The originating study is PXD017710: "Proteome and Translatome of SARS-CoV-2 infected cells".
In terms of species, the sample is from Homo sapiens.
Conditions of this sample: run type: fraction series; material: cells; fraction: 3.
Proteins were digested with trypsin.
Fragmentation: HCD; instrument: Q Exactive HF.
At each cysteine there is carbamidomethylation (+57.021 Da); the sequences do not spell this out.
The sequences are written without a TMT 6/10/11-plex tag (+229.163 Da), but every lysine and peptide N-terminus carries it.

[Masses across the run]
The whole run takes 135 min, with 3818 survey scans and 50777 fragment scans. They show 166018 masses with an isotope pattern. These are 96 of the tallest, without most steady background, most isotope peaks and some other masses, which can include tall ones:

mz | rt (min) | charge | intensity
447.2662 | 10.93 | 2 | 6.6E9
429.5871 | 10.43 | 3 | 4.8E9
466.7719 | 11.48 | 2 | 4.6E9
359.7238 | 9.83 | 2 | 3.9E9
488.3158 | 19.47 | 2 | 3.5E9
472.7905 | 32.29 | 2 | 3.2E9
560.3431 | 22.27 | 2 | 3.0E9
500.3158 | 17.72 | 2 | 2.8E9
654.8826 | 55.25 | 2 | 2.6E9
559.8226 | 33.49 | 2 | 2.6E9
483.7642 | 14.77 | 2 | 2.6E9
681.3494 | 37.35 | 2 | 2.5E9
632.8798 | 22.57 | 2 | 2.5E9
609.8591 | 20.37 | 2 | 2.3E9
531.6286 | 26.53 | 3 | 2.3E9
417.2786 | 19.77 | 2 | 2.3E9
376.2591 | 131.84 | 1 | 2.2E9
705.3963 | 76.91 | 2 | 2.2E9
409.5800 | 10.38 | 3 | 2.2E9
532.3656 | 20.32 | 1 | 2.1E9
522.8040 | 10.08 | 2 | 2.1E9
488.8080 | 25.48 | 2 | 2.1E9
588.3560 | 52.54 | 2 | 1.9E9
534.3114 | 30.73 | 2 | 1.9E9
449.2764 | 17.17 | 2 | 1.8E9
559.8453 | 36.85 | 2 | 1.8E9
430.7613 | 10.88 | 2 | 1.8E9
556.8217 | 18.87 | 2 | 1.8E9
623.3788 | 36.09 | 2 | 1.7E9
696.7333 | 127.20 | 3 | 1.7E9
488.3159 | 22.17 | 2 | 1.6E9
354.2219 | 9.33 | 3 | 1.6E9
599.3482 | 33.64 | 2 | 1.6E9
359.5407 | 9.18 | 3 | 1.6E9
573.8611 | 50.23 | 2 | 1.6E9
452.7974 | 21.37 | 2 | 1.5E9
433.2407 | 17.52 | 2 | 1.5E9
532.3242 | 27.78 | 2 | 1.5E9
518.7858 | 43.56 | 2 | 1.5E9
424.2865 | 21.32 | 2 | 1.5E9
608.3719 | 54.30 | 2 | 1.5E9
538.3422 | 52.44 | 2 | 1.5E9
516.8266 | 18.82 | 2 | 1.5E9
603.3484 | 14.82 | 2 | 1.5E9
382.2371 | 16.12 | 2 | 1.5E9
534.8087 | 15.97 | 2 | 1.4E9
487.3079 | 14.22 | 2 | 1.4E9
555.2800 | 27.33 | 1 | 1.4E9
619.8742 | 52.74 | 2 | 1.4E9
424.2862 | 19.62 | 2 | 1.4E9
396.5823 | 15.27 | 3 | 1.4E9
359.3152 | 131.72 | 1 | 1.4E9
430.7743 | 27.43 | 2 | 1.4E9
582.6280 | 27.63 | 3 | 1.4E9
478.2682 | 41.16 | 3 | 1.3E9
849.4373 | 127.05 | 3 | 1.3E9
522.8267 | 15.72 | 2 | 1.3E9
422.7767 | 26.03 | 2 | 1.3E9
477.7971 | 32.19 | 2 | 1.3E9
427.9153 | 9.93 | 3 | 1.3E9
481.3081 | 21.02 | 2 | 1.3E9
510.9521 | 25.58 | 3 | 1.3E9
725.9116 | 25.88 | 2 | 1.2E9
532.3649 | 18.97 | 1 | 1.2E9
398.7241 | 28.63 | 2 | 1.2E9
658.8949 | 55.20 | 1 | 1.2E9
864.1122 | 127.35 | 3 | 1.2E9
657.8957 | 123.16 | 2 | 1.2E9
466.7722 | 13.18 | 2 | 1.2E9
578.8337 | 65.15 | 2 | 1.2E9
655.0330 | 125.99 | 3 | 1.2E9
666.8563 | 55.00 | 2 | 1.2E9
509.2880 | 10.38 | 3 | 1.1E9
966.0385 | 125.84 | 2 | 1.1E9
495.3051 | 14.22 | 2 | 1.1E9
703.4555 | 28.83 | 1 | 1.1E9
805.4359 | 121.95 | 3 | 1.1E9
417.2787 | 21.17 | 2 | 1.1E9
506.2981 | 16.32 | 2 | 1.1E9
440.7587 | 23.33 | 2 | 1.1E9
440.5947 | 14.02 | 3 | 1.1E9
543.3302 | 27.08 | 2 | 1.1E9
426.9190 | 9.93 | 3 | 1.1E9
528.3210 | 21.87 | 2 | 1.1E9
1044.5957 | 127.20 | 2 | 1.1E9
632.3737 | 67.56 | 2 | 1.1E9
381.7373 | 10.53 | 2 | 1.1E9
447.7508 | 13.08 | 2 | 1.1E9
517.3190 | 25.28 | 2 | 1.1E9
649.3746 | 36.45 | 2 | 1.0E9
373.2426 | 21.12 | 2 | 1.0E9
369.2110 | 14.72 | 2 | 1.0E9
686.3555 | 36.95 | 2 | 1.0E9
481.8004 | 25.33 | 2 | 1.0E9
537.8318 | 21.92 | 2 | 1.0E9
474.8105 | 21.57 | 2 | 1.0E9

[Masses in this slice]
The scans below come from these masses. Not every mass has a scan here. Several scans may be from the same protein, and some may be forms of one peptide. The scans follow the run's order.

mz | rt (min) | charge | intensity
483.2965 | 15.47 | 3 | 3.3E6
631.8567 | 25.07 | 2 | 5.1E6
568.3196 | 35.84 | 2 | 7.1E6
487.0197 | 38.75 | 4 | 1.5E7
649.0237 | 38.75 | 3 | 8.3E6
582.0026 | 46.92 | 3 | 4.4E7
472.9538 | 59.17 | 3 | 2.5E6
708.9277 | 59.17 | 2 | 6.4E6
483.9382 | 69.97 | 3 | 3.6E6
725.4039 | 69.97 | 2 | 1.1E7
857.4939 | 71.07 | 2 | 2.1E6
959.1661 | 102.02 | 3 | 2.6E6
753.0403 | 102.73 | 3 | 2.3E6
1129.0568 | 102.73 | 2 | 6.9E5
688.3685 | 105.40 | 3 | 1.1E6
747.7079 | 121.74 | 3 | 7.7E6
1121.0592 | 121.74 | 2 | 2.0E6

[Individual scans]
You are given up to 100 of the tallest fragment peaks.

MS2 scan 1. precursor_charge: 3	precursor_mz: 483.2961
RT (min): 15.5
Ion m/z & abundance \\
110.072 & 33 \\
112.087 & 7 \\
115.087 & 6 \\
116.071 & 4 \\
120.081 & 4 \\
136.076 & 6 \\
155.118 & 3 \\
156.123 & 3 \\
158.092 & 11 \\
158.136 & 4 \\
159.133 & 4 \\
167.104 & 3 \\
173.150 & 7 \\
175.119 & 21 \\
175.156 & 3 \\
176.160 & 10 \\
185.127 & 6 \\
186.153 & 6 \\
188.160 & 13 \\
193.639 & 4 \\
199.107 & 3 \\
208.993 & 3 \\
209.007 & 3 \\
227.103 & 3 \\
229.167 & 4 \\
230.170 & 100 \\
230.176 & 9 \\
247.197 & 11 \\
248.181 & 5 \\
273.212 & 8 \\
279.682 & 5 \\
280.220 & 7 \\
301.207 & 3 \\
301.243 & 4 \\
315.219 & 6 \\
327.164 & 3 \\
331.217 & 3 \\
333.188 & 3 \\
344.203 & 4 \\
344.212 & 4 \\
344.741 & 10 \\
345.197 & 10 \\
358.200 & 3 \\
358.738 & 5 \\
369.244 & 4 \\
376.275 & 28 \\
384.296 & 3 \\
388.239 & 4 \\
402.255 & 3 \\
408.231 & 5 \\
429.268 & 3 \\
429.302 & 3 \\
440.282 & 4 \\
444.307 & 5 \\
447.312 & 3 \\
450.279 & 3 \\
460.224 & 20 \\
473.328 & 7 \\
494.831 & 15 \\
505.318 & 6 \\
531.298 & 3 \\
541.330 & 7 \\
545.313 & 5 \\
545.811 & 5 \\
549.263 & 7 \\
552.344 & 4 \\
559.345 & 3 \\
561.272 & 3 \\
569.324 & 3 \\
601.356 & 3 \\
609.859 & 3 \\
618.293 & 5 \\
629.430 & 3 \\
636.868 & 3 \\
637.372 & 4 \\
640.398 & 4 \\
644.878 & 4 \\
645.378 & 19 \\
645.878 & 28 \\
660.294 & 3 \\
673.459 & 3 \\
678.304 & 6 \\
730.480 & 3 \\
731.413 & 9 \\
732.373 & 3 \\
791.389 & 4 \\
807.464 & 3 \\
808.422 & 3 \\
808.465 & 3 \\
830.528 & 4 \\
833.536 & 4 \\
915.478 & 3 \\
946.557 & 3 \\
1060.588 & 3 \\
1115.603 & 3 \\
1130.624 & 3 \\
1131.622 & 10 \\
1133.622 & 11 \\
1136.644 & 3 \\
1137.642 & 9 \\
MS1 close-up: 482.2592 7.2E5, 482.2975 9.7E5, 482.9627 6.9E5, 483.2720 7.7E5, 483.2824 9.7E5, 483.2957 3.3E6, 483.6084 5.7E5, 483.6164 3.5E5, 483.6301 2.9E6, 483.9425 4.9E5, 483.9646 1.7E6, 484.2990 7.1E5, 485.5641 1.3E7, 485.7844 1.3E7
Peptide call: DDTGPKK (0.90)
Protein: RNA-binding motif protein, X-linked 2 (RBMX2, Q9Y388)
Assignments: 230.170 [whole tag]; 345.197 [b1+]; 376.275 [y1+]; 444.307 [y4++]; 460.224 [b2+]; 494.831 [y5++]; 552.344 [y6++]; 561.272 [b3+]; 618.293 [b4+]

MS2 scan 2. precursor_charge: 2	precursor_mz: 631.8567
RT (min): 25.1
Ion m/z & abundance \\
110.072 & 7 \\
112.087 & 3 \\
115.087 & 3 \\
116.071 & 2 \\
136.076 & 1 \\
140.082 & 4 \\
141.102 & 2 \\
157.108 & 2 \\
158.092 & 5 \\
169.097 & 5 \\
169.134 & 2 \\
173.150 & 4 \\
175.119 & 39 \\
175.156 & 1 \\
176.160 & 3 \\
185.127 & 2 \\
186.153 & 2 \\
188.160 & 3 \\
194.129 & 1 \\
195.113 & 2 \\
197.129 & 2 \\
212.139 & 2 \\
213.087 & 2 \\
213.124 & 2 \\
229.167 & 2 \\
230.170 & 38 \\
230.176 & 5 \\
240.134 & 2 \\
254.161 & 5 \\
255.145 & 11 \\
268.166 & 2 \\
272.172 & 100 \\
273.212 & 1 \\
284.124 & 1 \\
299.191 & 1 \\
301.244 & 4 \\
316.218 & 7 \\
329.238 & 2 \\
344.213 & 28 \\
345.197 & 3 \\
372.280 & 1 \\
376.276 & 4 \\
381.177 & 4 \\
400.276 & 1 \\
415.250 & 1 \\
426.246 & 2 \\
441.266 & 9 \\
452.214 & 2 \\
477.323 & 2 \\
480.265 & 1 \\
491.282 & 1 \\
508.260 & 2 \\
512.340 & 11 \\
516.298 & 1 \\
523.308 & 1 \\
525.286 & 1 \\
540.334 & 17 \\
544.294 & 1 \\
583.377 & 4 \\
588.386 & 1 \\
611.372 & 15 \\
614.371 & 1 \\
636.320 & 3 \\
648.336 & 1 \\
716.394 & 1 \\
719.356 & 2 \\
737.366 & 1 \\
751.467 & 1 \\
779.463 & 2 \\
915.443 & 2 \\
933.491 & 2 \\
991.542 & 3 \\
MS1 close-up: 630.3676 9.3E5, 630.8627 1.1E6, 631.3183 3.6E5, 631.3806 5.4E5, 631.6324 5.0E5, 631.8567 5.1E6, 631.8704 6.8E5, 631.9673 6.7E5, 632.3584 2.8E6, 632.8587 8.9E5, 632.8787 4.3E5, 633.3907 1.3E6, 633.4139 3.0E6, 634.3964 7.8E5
Peptide call: NPVAPAPDPR (0.99)
Protein: Small subunit processome component 20 homolog (UTP20, O75691)
Assignments: 112.087 [imm(R-NH3)]; 141.102 [int AP-CO]; 157.108 [y1-H2O+]; 158.092 [y1-NH3+]; 169.097 [int AP]; 169.134 [int PV-CO]; 175.119 [y1+]; 197.129 [int PV]; 213.087 [int PD]; 230.170 [whole tag]; 240.134 [int APA]; 254.161 [y2-H2O+]; 255.145 [y2-NH3+]; 268.166 [int PVA]; 272.172 [y2+]; 284.124 [int APD]; 316.218 [a1+]; 344.213 [b1+]; 381.177 [int PAPD]; 441.266 [b2+]; 512.340 [a3+]; 523.308 [b3-NH3+]; 540.334 [b3+]; 583.377 [a4+]; 611.372 [b4+]; 751.467 [a6+]; 779.463 [b6+]; 991.542 [b8+]

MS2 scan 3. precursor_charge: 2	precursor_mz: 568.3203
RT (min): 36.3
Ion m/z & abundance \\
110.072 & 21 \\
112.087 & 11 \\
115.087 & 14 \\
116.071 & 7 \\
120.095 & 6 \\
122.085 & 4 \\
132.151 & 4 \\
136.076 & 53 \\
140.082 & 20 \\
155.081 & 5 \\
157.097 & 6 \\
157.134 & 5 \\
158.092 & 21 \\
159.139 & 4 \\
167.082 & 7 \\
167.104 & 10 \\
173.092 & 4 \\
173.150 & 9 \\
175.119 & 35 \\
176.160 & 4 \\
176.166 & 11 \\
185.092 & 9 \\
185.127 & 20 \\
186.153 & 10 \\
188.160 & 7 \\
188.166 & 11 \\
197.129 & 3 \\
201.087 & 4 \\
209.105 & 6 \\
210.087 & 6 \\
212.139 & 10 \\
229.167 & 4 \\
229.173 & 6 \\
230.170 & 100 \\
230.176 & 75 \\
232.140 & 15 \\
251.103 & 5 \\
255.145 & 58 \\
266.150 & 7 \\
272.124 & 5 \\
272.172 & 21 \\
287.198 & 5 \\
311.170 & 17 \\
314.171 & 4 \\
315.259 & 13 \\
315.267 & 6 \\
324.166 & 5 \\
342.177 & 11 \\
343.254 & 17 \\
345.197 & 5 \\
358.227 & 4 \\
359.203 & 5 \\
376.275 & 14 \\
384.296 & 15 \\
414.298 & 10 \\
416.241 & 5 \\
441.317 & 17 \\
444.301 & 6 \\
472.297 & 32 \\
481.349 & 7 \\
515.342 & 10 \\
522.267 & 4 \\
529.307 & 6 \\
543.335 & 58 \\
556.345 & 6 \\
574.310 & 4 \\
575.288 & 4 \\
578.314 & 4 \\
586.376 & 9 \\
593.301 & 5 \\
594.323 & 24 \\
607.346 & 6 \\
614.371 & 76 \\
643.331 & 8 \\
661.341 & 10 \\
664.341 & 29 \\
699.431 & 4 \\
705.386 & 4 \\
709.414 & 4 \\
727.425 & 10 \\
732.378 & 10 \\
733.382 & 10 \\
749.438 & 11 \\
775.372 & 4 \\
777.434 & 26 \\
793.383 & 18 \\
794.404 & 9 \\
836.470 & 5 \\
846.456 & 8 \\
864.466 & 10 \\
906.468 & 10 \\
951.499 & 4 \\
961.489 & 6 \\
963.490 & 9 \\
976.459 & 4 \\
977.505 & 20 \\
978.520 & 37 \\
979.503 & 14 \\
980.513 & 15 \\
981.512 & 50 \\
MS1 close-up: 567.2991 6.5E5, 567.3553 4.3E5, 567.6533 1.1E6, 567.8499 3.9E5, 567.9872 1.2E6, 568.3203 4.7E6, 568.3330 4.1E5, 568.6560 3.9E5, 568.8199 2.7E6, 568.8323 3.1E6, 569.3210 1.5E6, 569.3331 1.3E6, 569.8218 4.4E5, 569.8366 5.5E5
Peptide call: LEAAYSPR (0.99)
Protein: Small subunit processome component 20 homolog (UTP20, O75691)
Assignments: 112.087 [imm(R-NH3)]; 136.076 [imm(Y)]; 158.092 [y1-NH3+]; 175.119 [y1+]; 230.170 [whole tag]; 255.145 [y2-NH3+]; 272.124 [int EAA]; 272.172 [y2+]; 315.259 [a1+]; 342.177 [y3-NH3+]; 343.254 [b1+]; 359.203 [y3+]; 444.301 [a2+]; 472.297 [b2+]; 515.342 [a3+]; 522.267 [y4+]; 543.335 [b3+]; 575.288 [y5-H2O+]; 586.376 [a4+]; 593.301 [y5+]; 614.371 [b4+]; 664.341 [y6+]; 749.438 [a5+]; 775.372 [y7-H2O+]; 777.434 [b5+]; 793.383 [y7+]; 836.470 [a6+]; 846.456 [b6-H2O+]; 864.466 [b6+]

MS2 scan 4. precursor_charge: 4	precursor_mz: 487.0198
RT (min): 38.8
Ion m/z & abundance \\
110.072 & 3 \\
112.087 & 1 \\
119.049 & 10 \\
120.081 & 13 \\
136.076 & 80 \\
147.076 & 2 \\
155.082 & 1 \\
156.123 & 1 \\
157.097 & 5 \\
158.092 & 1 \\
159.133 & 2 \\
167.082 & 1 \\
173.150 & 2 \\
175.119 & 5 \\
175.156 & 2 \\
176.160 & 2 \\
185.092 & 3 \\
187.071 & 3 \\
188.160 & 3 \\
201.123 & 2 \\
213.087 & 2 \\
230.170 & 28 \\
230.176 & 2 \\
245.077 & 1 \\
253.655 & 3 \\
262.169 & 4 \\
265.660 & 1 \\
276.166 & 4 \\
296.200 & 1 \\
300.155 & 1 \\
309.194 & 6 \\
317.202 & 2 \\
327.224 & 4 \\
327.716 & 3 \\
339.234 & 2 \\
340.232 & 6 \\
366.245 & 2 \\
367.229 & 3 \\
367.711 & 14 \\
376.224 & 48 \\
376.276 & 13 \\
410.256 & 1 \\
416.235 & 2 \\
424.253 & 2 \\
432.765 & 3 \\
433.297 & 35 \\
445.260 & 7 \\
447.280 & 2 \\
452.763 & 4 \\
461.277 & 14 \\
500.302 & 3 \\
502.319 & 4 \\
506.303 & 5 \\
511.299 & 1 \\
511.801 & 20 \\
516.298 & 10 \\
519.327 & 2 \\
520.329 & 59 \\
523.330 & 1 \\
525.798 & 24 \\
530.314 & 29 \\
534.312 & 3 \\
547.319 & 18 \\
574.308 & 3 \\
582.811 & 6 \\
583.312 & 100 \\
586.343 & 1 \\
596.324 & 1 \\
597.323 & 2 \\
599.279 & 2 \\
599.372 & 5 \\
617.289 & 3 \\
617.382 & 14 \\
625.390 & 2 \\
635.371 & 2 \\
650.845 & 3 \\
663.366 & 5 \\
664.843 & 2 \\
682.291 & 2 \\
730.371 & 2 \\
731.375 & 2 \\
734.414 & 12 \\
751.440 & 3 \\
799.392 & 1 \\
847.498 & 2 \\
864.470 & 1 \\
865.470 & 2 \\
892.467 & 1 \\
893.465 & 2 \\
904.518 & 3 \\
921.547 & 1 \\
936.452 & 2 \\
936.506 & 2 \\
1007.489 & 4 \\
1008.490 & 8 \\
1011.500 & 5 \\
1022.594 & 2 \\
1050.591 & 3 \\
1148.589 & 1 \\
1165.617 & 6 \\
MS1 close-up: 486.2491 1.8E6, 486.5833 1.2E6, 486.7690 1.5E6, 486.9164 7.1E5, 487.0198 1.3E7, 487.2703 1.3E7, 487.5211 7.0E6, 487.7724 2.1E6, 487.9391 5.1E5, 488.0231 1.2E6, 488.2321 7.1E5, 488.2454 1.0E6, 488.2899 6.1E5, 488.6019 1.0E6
Peptide call: HRLDLGEDYPSGK (0.99)
Protein: ATP-dependent RNA helicase DHX15 (DHX15, O43143)
Assignments: 110.072 [imm(H)]; 112.087 [imm(R-NH3)]; 136.076 [imm(Y)]; 157.097 [int PS-CO]; 167.082 [int PS-H2O]; 185.092 [int PS]; 187.071 [int GE]; 230.170 [whole tag]; 245.077 [int ED]; 253.655 [b2-NH3++]; 262.169 [b2++]; 300.155 [int LGE]; 309.194 [y4++]; 339.234 [a1+]; 367.229 [b1+]; 367.711 [b4-NH3++]; 376.224 [b4++]; 376.276 [y1+]; 424.253 [b5-NH3++]; 432.765 [b5++]; 433.297 [y2+]; 452.763 [b6-NH3++]; 461.277 [b6++]; 502.319 [y3-H2O+]; 506.303 [b2-NH3+]; 520.329 [y3+]; 523.330 [b2+]; 525.798 [b7++]; 574.308 [b8-H2O++]; 583.312 [b8++]; 599.372 [y4-H2O+]; 617.382 [y4+]; 664.843 [b9++]; 734.414 [b4-NH3+]; 751.440 [b4+]; 847.498 [b5-NH3+]; 904.518 [b6-NH3+]; 921.547 [b6+]; 1007.489 [y7-NH3+]; 1022.594 [a7+]; 1050.591 [b7+]; 1148.589 [b8-NH3+]; 1165.617 [b8+]

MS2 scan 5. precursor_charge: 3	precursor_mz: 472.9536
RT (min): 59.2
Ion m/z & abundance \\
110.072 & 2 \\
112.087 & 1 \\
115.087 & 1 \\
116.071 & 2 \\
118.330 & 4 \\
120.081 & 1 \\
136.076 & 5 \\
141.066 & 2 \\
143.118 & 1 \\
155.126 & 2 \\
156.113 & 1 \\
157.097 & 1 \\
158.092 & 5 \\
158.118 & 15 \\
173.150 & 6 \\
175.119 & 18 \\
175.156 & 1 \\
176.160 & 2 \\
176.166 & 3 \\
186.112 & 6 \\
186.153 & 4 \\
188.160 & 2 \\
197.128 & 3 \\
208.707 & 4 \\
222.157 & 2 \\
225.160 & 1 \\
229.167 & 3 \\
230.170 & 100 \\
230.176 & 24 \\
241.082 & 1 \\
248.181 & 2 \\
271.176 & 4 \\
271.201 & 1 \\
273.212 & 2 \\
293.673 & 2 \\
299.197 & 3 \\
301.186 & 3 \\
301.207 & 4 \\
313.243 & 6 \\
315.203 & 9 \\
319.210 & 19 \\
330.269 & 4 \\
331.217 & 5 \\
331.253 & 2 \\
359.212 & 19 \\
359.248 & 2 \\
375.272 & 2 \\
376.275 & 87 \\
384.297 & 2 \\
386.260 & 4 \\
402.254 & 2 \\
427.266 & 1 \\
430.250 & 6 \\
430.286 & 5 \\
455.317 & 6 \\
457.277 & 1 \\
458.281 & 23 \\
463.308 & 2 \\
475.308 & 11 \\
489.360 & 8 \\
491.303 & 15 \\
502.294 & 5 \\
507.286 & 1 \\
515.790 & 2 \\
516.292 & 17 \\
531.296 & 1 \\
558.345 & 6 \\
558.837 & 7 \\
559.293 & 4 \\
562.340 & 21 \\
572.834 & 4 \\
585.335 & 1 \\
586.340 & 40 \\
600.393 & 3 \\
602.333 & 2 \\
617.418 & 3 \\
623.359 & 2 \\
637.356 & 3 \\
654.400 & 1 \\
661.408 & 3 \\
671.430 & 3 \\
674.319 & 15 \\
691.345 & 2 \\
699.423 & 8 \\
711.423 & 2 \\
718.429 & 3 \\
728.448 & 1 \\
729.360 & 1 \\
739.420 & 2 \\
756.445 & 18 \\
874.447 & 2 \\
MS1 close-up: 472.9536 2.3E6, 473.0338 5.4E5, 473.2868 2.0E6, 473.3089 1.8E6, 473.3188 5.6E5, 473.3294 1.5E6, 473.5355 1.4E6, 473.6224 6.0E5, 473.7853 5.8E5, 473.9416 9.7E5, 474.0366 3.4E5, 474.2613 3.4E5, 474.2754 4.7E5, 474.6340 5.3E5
Peptide call: EVQLGVADK (0.99)
Protein: RNA-binding motif protein, X-linked 2 (RBMX2, Q9Y388)
Assignments: 230.170 [whole tag]; 331.217 [a1+]; 359.212 [b1+]; 359.248 [y1-NH3+]; 376.275 [y1+]; 430.286 [a2+]; 458.281 [b2+]; 491.303 [y2+]; 558.345 [a3+]; 562.340 [y3+]; 586.340 [b3+]; 661.408 [y4+]; 671.430 [a4+]; 699.423 [b4+]; 718.429 [y5+]; 728.448 [a5+]; 739.420 [b5-NH3+]; 756.445 [b5+]

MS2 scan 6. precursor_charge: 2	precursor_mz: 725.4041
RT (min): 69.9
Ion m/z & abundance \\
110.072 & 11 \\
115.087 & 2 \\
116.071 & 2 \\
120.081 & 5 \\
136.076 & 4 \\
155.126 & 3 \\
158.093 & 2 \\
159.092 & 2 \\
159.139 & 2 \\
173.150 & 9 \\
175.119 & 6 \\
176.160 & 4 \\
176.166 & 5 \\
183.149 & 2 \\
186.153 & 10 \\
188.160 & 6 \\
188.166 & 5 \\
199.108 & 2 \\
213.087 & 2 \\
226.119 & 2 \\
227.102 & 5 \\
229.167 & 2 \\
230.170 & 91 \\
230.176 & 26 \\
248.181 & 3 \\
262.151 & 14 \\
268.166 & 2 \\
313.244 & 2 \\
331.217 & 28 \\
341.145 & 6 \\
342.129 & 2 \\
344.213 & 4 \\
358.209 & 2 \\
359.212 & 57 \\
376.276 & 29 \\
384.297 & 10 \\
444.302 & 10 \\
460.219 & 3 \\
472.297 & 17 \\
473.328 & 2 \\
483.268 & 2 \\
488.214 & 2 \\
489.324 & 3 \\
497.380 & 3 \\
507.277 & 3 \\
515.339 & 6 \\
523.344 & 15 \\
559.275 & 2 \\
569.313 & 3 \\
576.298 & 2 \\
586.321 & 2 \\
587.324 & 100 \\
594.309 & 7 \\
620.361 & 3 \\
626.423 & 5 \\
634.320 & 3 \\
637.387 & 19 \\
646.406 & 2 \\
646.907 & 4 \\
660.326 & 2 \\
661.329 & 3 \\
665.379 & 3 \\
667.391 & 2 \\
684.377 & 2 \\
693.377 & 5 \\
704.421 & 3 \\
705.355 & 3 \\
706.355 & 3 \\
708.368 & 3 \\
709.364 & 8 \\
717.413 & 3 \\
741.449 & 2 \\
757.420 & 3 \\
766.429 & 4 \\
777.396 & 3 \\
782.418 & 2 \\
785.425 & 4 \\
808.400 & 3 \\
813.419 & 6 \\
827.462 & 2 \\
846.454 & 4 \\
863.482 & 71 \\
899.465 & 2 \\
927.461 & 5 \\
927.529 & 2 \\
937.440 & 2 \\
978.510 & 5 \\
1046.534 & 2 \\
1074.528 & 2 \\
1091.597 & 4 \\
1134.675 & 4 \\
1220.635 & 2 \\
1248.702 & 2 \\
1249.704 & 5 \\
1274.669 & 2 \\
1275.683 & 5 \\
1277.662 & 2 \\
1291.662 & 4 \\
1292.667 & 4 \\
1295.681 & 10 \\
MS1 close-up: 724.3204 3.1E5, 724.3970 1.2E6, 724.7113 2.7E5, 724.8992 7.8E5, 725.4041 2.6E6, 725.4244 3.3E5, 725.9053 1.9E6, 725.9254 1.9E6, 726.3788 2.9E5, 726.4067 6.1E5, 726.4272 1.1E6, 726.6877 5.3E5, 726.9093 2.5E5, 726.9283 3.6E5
Peptide call: EIDPENFK (0.99)
Protein: Small subunit processome component 20 homolog (UTP20, O75691)
Assignments: 120.081 [imm(F)]; 199.108 [int PE-CO]; 213.087 [int DP]; 227.102 [int PE]; 230.170 [whole tag]; 331.217 [a1+]; 341.145 [int PEN]; 342.129 [int DPE]; 359.212 [b1+]; 376.276 [y1+]; 444.302 [a2+]; 472.297 [b2+]; 488.214 [int PENF]; 523.344 [y2+]; 569.313 [b3-H2O+]; 587.324 [b3+]; 620.361 [y3-NH3+]; 637.387 [y3+]; 684.377 [b4+]; 766.429 [y4+]; 785.425 [a5+]; 813.419 [b5+]; 846.454 [y5-NH3+]; 863.482 [y5+]; 899.465 [a6+]; 927.461 [b6+]; 978.510 [y6+]; 1046.534 [a7+]; 1074.528 [b7+]; 1091.597 [y7+]

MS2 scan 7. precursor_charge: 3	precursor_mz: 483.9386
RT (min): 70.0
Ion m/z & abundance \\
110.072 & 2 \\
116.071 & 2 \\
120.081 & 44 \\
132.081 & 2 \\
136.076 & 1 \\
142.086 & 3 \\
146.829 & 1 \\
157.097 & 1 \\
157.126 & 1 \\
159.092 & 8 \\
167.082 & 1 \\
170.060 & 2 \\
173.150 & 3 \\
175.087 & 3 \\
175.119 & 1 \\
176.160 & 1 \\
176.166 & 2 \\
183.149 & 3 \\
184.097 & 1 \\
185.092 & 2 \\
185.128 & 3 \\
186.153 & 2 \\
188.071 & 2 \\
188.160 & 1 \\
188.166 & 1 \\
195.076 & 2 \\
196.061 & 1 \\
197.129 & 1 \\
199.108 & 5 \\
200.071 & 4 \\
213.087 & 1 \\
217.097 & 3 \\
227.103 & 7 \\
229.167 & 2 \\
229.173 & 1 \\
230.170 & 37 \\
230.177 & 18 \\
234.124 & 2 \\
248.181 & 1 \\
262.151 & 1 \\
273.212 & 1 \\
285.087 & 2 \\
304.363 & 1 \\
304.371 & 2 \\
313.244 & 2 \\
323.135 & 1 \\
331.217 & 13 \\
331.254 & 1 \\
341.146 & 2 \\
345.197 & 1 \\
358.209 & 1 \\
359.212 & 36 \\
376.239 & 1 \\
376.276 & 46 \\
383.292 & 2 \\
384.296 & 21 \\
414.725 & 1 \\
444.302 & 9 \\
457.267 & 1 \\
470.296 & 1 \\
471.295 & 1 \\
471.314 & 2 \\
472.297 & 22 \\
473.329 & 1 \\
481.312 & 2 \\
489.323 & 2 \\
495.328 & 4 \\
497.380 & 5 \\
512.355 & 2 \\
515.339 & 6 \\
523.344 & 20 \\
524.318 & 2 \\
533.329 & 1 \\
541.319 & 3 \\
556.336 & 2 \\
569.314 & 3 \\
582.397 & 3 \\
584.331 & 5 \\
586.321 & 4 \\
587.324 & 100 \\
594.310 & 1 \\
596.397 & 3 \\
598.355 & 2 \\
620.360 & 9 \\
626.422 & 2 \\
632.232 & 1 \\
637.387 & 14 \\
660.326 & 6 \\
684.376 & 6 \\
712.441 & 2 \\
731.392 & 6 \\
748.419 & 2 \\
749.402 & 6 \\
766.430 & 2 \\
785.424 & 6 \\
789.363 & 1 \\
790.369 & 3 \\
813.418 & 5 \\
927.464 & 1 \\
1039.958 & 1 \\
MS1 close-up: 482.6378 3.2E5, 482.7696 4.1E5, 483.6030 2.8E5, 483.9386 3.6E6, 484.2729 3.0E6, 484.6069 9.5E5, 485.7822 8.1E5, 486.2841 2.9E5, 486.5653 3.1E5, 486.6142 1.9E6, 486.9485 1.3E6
Same neutral mass as scan 6, in a different charge state and at about the same time. The peaks in common include that scan's b3+, b4+, b5+, b6+, y1+, y2+, y3+ and y4+.
Peptide call: EIDPENFK (0.99)
Protein: Small subunit processome component 20 homolog (UTP20, O75691)
Assignments: 120.081 [imm(F)]; 185.092 [int DP-CO]; 199.108 [int PE-CO]; 213.087 [int DP]; 227.103 [int PE]; 230.170 [whole tag]; 323.135 [int PEN-H2O]; 331.217 [a1+]; 341.146 [int PEN]; 359.212 [b1+]; 376.276 [y1+]; 444.302 [a2+]; 472.297 [b2+]; 523.344 [y2+]; 569.314 [b3-H2O+]; 587.324 [b3+]; 620.360 [y3-NH3+]; 637.387 [y3+]; 684.376 [b4+]; 748.419 [y4-H2O+]; 749.402 [y4-NH3+]; 766.430 [y4+]; 785.424 [a5+]; 813.418 [b5+]; 927.464 [b6+]

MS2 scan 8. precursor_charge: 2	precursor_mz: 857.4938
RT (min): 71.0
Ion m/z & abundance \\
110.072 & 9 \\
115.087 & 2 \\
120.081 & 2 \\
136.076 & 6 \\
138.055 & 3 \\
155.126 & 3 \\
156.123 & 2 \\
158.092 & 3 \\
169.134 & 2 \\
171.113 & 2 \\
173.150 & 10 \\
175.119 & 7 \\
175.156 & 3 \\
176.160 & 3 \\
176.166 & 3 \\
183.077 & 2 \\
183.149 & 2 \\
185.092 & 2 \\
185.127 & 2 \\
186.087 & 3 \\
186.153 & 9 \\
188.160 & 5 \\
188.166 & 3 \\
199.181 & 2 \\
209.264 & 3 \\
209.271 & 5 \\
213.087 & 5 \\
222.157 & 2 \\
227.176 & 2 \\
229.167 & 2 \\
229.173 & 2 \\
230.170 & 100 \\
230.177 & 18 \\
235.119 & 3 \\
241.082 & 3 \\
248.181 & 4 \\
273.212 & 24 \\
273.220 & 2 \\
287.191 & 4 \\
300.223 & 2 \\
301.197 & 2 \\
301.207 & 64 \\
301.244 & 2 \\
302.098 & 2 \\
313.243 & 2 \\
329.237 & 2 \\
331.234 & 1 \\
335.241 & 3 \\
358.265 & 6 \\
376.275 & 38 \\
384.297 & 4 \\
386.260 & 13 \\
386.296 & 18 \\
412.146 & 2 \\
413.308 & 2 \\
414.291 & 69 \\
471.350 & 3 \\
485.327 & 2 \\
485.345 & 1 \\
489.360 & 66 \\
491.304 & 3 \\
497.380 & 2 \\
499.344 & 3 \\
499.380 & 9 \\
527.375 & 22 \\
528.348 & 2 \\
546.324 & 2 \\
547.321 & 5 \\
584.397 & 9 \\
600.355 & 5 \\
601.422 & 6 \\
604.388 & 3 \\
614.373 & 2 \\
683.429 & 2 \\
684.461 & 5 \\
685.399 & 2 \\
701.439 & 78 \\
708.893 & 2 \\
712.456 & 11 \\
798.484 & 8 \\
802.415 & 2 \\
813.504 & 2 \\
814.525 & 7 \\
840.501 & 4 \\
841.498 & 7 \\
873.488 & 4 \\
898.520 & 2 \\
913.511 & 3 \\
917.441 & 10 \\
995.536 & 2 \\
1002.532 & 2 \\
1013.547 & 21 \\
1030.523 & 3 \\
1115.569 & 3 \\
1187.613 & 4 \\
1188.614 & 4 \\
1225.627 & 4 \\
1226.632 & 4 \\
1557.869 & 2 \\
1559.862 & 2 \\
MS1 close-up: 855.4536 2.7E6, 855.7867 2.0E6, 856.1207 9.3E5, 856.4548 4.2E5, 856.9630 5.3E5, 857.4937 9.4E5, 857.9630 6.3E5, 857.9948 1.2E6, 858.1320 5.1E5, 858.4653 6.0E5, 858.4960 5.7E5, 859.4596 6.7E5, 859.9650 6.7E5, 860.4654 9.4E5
Peptide call: ALIGQEGDPDLK (0.99)
Protein: General transcription factor 3C polypeptide 1 (GTF3C1, Q12789)
Assignments: 158.092 [int GQ-CO]; 171.113 [int IG]; 185.092 [int DP-CO]; 186.087 [int GQ]; 199.181 [int LI-CO]; 213.087 [int DP]; 227.176 [int LI]; 230.170 [whole tag]; 273.212 [a1+]; 301.207 [b1+]; 302.098 [int EGD]; 358.265 [y1-H2O+]; 376.275 [y1+]; 386.296 [a2+]; 414.291 [b2+]; 471.350 [y2-H2O+]; 489.360 [y2+]; 499.380 [a3+]; 527.375 [b3+]; 584.397 [b4+]; 604.388 [y3+]; 683.429 [y4-H2O+]; 684.461 [a5+]; 701.439 [y4+]; 712.456 [b5+]; 813.504 [a6+]; 841.498 [b6+]; 873.488 [y6+]; 898.520 [b7+]; 995.536 [b8-H2O+]; 1002.532 [y7+]; 1013.547 [b8+]; 1187.613 [y9+]; 1188.614 [y9+ M+1]; 1225.627 [b10+]; 1226.632 [b10+ M+1]

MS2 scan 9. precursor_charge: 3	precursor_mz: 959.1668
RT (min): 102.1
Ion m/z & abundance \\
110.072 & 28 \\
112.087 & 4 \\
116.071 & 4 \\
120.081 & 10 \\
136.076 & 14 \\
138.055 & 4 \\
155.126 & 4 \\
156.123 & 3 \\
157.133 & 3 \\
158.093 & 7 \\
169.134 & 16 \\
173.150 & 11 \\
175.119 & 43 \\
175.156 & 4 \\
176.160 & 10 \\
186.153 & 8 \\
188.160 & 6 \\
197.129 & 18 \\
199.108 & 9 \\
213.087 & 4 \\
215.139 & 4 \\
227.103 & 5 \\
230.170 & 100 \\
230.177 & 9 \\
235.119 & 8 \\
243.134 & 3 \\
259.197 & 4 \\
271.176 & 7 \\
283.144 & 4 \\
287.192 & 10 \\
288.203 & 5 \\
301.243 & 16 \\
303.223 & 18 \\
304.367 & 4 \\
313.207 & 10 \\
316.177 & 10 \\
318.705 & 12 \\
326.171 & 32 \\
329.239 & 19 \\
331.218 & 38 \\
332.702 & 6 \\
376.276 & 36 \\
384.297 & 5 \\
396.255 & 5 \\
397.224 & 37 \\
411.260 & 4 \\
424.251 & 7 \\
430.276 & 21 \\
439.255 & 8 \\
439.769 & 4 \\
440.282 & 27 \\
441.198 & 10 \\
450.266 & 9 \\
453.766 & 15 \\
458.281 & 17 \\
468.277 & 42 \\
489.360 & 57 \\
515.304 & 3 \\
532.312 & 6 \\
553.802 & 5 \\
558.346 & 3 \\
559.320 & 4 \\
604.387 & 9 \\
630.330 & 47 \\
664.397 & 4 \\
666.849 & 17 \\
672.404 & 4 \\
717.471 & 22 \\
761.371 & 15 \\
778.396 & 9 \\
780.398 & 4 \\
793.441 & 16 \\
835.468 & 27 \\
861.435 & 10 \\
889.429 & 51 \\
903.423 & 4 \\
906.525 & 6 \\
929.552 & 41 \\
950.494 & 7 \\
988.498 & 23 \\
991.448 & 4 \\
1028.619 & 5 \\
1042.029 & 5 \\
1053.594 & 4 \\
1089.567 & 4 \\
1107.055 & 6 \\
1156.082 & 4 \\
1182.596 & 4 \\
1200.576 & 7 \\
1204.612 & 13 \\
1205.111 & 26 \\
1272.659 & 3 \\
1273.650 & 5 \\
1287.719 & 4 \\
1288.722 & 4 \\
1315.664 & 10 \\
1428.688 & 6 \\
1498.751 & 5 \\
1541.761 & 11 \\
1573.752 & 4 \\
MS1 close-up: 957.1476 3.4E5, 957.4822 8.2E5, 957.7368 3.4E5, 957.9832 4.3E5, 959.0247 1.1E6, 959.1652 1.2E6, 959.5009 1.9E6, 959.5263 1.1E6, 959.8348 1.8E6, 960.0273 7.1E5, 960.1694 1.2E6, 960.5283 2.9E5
Peptide call: THPVEIFYTPEPERDYLEAAIR (0.99)
Protein: ATP-dependent RNA helicase DHX15 (DHX15, O43143)
Assignments: 110.072 [imm(H)]; 112.087 [imm(R-NH3)]; 120.081 [imm(F)]; 136.076 [imm(Y)]; 158.093 [y1-NH3+]; 175.119 [y1+]; 230.170 [whole tag]; 271.176 [y2-NH3+]; 288.203 [y2+]; 303.223 [a1+]; 326.171 [int PVE]; 331.218 [b1+]; 332.702 [b4++]; 397.224 [b5++]; 430.276 [y4+]; 439.255 [int PVEI]; 440.282 [a2+]; 450.266 [b2-H2O+]; 453.766 [b6++]; 468.277 [b2+]; 553.802 [y9++]; 559.320 [y5+]; 664.397 [b4+]; 666.849 [y11++]; 672.404 [y6+]; 793.441 [b5+]; 835.468 [y7+]; 906.525 [b6+]; 950.494 [y8+]; 1042.029 [y17++]; 1053.594 [b7+]; 1089.567 [y9-NH3+]; 1156.082 [y19++]; 1204.612 [y20++]; 1205.111 [y20++ M+1]; 1315.664 [y11-NH3+]; 1541.761 [y13-NH3+]
Probably mixed in: VEGDMQVPDLDIK [z=2] - 376.276 [y1+]; 458.281 [b2+]; 489.360 [y2+]; 515.304 [b3+]; 604.387 [y3+]; 630.330 [b4+]; 717.471 [y4+]; 761.371 [b5+]; 889.429 [b6+]; 929.552 [y6+]; 988.498 [b7+]; 1028.619 [y7+]; 1200.576 [b9+]; 1287.719 [y9+]; 1428.688 [b11+]

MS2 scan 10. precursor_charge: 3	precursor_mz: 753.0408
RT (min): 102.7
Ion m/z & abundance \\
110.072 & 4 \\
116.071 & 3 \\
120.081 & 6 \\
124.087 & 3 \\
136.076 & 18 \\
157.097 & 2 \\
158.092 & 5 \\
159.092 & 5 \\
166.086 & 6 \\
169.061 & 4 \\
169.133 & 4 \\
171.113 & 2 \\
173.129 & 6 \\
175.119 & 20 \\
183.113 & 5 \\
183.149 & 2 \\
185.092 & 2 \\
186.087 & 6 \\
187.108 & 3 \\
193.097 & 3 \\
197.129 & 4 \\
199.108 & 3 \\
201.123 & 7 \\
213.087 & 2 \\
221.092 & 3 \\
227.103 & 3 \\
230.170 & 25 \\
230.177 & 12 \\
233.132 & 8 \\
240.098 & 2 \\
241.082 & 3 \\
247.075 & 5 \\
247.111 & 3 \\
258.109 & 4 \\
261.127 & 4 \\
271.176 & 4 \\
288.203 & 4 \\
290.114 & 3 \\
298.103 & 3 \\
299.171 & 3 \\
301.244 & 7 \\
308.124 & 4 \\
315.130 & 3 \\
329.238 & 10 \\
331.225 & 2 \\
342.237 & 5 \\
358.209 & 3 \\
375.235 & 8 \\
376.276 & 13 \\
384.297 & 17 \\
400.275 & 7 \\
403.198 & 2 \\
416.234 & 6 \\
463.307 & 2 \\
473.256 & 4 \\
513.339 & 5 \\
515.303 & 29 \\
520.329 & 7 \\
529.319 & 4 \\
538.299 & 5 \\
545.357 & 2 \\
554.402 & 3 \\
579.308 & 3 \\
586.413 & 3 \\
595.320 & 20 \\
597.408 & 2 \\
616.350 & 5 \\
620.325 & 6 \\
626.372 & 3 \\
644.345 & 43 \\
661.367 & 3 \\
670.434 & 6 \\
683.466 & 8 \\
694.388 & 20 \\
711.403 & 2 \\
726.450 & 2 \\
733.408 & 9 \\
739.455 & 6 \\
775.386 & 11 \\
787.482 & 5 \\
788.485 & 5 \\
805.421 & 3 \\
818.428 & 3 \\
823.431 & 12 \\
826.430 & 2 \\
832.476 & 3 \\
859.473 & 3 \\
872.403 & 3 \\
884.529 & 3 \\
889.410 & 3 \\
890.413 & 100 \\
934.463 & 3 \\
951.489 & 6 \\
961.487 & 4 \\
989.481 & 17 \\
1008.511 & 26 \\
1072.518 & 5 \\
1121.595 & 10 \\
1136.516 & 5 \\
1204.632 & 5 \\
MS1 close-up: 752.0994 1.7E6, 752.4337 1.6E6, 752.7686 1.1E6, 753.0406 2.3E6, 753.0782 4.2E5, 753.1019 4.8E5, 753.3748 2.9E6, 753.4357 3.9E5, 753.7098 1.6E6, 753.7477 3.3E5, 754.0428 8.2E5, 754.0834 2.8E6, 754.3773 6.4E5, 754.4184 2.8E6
Peptide call: VADEMDVM(+15.99)LGQEVGYSIR (0.99)
Protein: ATP-dependent RNA helicase DHX15 (DHX15, O43143)
Assignments: 136.076 [imm(Y)]; 157.097 [int VG]; 158.092 [y1-NH3+]; 171.113 [int LG]; 173.129 [int SI-CO]; 175.119 [y1+]; 183.113 [int SI-H2O]; 186.087 [int GQ]; 193.097 [int GY-CO]; 201.123 [int SI]; 221.092 [int GY]; 230.170 [whole tag]; 233.132 [int M(+15.99)L-CO]; 240.098 [int QE-H2O]; 247.075 [int MD]; 247.111 [int VM(+15.99)]; 258.109 [int QE]; 261.127 [int M(+15.99)L]; 271.176 [y2-NH3+]; 288.203 [y2+]; 290.114 [int GYS-H2O]; 299.171 [int LGQ]; 301.244 [a1+]; 308.124 [int GYS]; 315.130 [int GQE]; 329.238 [b1+]; 358.209 [y3-NH3+]; 375.235 [y3+]; 400.275 [b2+]; 515.303 [b3+]; 538.299 [y4+]; 595.320 [y5+]; 616.350 [a4+]; 644.345 [b4+]; 694.388 [y6+]; 775.386 [b5+]; 805.421 [y7-H2O+]; 823.431 [y7+]; 872.403 [b6-H2O+]; 890.413 [b6+]; 934.463 [y8-NH3+]; 951.489 [y8+]; 961.487 [a7+]; 989.481 [b7+]; 1008.511 [y9+]; 1072.518 [b8-CH4SO+]; 1121.595 [y10+]; 1136.516 [b8+]; 1204.632 [y11-CH4SO+]

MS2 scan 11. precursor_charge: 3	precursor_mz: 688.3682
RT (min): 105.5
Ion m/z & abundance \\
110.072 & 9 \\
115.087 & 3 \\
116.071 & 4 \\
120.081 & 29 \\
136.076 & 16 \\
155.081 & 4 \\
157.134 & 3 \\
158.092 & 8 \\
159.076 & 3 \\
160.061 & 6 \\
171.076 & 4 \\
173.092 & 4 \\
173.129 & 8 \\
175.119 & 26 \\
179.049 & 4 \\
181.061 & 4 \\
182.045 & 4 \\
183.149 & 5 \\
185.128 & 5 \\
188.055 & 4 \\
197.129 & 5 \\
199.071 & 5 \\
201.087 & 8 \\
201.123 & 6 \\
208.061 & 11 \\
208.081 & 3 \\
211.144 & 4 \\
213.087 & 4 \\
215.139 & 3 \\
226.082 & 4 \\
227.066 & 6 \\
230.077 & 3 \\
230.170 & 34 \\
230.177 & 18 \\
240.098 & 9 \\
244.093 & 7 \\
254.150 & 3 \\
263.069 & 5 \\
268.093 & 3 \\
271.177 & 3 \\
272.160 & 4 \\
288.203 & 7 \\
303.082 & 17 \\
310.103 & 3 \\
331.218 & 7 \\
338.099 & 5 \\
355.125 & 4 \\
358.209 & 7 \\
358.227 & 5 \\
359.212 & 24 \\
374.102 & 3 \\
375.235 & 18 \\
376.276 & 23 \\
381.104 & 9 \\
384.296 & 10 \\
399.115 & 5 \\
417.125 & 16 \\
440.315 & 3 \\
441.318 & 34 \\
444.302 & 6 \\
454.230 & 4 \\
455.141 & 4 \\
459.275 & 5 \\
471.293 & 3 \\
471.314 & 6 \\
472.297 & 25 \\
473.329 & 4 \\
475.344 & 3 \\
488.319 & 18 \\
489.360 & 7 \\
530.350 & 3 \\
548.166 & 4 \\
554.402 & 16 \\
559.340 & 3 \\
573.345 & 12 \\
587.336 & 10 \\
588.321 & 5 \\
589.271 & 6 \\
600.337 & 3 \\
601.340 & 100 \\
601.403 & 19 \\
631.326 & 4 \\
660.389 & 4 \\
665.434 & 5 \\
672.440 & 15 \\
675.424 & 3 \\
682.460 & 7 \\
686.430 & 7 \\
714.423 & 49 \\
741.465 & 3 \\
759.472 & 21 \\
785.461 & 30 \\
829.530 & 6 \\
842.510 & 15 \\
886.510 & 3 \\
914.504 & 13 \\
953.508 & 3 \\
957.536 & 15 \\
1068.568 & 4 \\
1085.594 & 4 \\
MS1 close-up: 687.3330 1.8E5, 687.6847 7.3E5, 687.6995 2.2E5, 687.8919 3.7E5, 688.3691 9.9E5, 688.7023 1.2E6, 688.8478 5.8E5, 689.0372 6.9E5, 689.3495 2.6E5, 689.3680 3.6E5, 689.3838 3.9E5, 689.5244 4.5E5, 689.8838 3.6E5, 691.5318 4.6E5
Peptide call: EIEIAEQDM(+15.99)SALISLR (0.99)
Protein: S-adenosylhomocysteine hydrolase-like protein 1 (AHCYL1, O43865)
Assignments: 157.134 [int IA-CO]; 158.092 [y1-NH3+]; 159.076 [int SA]; 173.092 [int AE-CO]; 173.129 [int IS-CO]; 175.119 [y1+]; 185.128 [int IA]; 201.087 [int AE]; 201.123 [int IS]; 230.170 [whole tag]; 244.093 [int QD]; 254.150 [int SAL-H2O]; 263.069 [int DM(+15.99)]; 271.177 [y2-NH3+]; 272.160 [int SAL]; 288.203 [y2+]; 331.218 [a1+]; 358.209 [y3-NH3+]; 359.212 [b1+]; 375.235 [y3+]; 444.302 [a2+]; 471.293 [y4-NH3+]; 472.297 [b2+]; 488.319 [y4+]; 573.345 [a3+]; 601.340 [b3+]; 601.403 [y5+]; 672.440 [y6+]; 686.430 [a4+]; 714.423 [b4+]; 741.465 [y7-H2O+]; 759.472 [y7+]; 785.461 [b5+]; 842.510 [y8-CH4SO+]; 886.510 [a6+]; 914.504 [b6+]; 957.536 [y9-CH4SO+]; 1085.594 [y10-CH4SO+]

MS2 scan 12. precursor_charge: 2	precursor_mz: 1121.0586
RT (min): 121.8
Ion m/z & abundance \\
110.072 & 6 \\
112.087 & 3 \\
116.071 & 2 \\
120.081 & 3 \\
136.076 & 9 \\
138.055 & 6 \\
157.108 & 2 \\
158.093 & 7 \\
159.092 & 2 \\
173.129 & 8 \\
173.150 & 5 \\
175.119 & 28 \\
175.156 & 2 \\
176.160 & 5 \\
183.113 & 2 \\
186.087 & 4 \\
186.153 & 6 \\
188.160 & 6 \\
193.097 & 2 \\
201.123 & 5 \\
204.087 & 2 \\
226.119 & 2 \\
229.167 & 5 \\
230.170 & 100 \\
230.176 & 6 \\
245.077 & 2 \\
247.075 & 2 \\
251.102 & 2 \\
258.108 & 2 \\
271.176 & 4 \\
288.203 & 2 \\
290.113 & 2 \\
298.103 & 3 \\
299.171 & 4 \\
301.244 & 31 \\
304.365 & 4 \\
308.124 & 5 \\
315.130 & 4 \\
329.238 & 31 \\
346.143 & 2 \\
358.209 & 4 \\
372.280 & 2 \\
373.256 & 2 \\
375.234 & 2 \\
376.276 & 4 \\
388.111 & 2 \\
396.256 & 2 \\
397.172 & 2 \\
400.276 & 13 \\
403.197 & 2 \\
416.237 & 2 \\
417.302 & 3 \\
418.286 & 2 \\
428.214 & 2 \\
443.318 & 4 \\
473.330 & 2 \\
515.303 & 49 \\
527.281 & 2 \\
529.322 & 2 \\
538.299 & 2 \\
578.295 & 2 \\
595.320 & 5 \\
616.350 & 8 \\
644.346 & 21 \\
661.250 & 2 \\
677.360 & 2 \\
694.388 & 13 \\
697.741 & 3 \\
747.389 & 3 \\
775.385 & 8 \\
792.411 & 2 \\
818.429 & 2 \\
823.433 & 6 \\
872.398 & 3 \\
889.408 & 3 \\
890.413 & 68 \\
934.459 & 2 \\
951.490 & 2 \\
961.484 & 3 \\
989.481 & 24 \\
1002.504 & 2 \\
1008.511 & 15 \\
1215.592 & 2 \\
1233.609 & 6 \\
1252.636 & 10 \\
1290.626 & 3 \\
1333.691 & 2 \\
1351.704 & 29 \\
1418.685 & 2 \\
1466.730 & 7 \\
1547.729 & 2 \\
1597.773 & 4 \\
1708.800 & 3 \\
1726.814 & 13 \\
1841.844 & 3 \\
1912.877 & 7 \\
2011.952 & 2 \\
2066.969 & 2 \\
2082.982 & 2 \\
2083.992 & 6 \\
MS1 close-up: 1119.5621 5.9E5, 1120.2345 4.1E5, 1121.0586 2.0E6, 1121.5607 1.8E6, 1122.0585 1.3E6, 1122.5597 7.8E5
Relative to scan 10, this peptide measures about 16.00 Da lighter. Shared peaks include scan 10's y2+, y3+, y4+, y5+, y6+, y7+, y8+ and y9+.
Peptide call: VADEMDVMLGQEVGYSIR (0.99)
Protein: ATP-dependent RNA helicase DHX15 (DHX15, O43143)
Assignments: 112.087 [imm(R-NH3)]; 136.076 [imm(Y)]; 157.108 [y1-H2O+]; 158.093 [y1-NH3+]; 173.129 [int SI-CO]; 175.119 [y1+]; 183.113 [int SI-H2O]; 186.087 [int GQ]; 201.123 [int SI]; 230.170 [whole tag]; 245.077 [int DE]; 247.075 [int MD]; 251.102 [int YS]; 258.108 [int QE]; 271.176 [y2-NH3+]; 288.203 [y2+]; 290.113 [int GYS-H2O]; 299.171 [int LGQ]; 301.244 [a1+]; 308.124 [int GYS]; 315.130 [int GQE]; 329.238 [b1+]; 346.143 [int MDV]; 358.209 [y3-NH3+]; 372.280 [a2+]; 375.234 [y3+]; 400.276 [b2+]; 428.214 [int LGQE]; 515.303 [b3+]; 538.299 [y4+]; 578.295 [y5-NH3+]; 595.320 [y5+]; 616.350 [a4+]; 644.346 [b4+]; 677.360 [y6-NH3+]; 694.388 [y6+]; 747.389 [a5+]; 775.385 [b5+]; 823.433 [y7+]; 872.398 [b6-H2O+]; 890.413 [b6+]; 934.459 [y8-NH3+]; 951.490 [y8+]; 961.484 [a7+]; 989.481 [b7+]; 1008.511 [y9+]; 1215.592 [b9-H2O+]; 1233.609 [b9+]; 1252.636 [y11+]; 1290.626 [b10+]; 1333.691 [y12-H2O+]; 1351.704 [y12+]; 1418.685 [b11+]; 1466.730 [y13+]; 1547.729 [b12+]; 1597.773 [y14+]; 1708.800 [y15-H2O+]; 1726.814 [y15+]; 1841.844 [y16+]; 1912.877 [y17+]

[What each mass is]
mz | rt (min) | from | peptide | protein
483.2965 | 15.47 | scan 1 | DDTGPKK | RBMX2
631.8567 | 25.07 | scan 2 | NPVAPAPDPR | UTP20
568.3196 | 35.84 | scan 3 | LEAAYSPR | UTP20
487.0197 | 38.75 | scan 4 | HRLDLGEDYPSGK | DHX15
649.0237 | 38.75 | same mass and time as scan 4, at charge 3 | HRLDLGEDYPSGK | DHX15
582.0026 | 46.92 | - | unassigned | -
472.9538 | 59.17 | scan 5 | EVQLGVADK | RBMX2
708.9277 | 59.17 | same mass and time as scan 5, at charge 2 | EVQLGVADK | RBMX2
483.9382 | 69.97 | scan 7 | EIDPENFK | UTP20
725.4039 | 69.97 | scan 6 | EIDPENFK | UTP20
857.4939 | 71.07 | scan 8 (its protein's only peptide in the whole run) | ALIGQEGDPDLK | GTF3C1 (rests on one peptide)
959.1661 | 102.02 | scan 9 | THPVEIFYTPEPERDYLEAAIR | DHX15
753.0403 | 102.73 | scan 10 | VADEMDVM(+15.99)LGQEVGYSIR | DHX15
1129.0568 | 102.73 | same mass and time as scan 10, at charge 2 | VADEMDVM(+15.99)LGQEVGYSIR | DHX15
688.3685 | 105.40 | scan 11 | EIEIAEQDM(+15.99)SALISLR | AHCYL1
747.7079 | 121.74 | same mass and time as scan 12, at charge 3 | VADEMDVMLGQEVGYSIR | DHX15
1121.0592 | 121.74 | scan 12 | VADEMDVMLGQEVGYSIR | DHX15

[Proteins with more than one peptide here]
- Scans 1 and 5: 2 peptides of RNA-binding motif protein, X-linked 2 (RBMX2, Q9Y388). These scans cover residues 17-25 and 198-204 of its 322 residues.
- Scans 2, 3, 6 and 7: 3 peptides of Small subunit processome component 20 homolog (UTP20, O75691). These scans cover residues 2043-2052, 2413-2420 and 2632-2639 of its 2785 residues.
- Scans 4, 9, 10 and 12: 3 peptides of ATP-dependent RNA helicase DHX15 (DHX15, O43143). These scans cover residues 5-17, 205-222 and 316-337 of its 795 residues.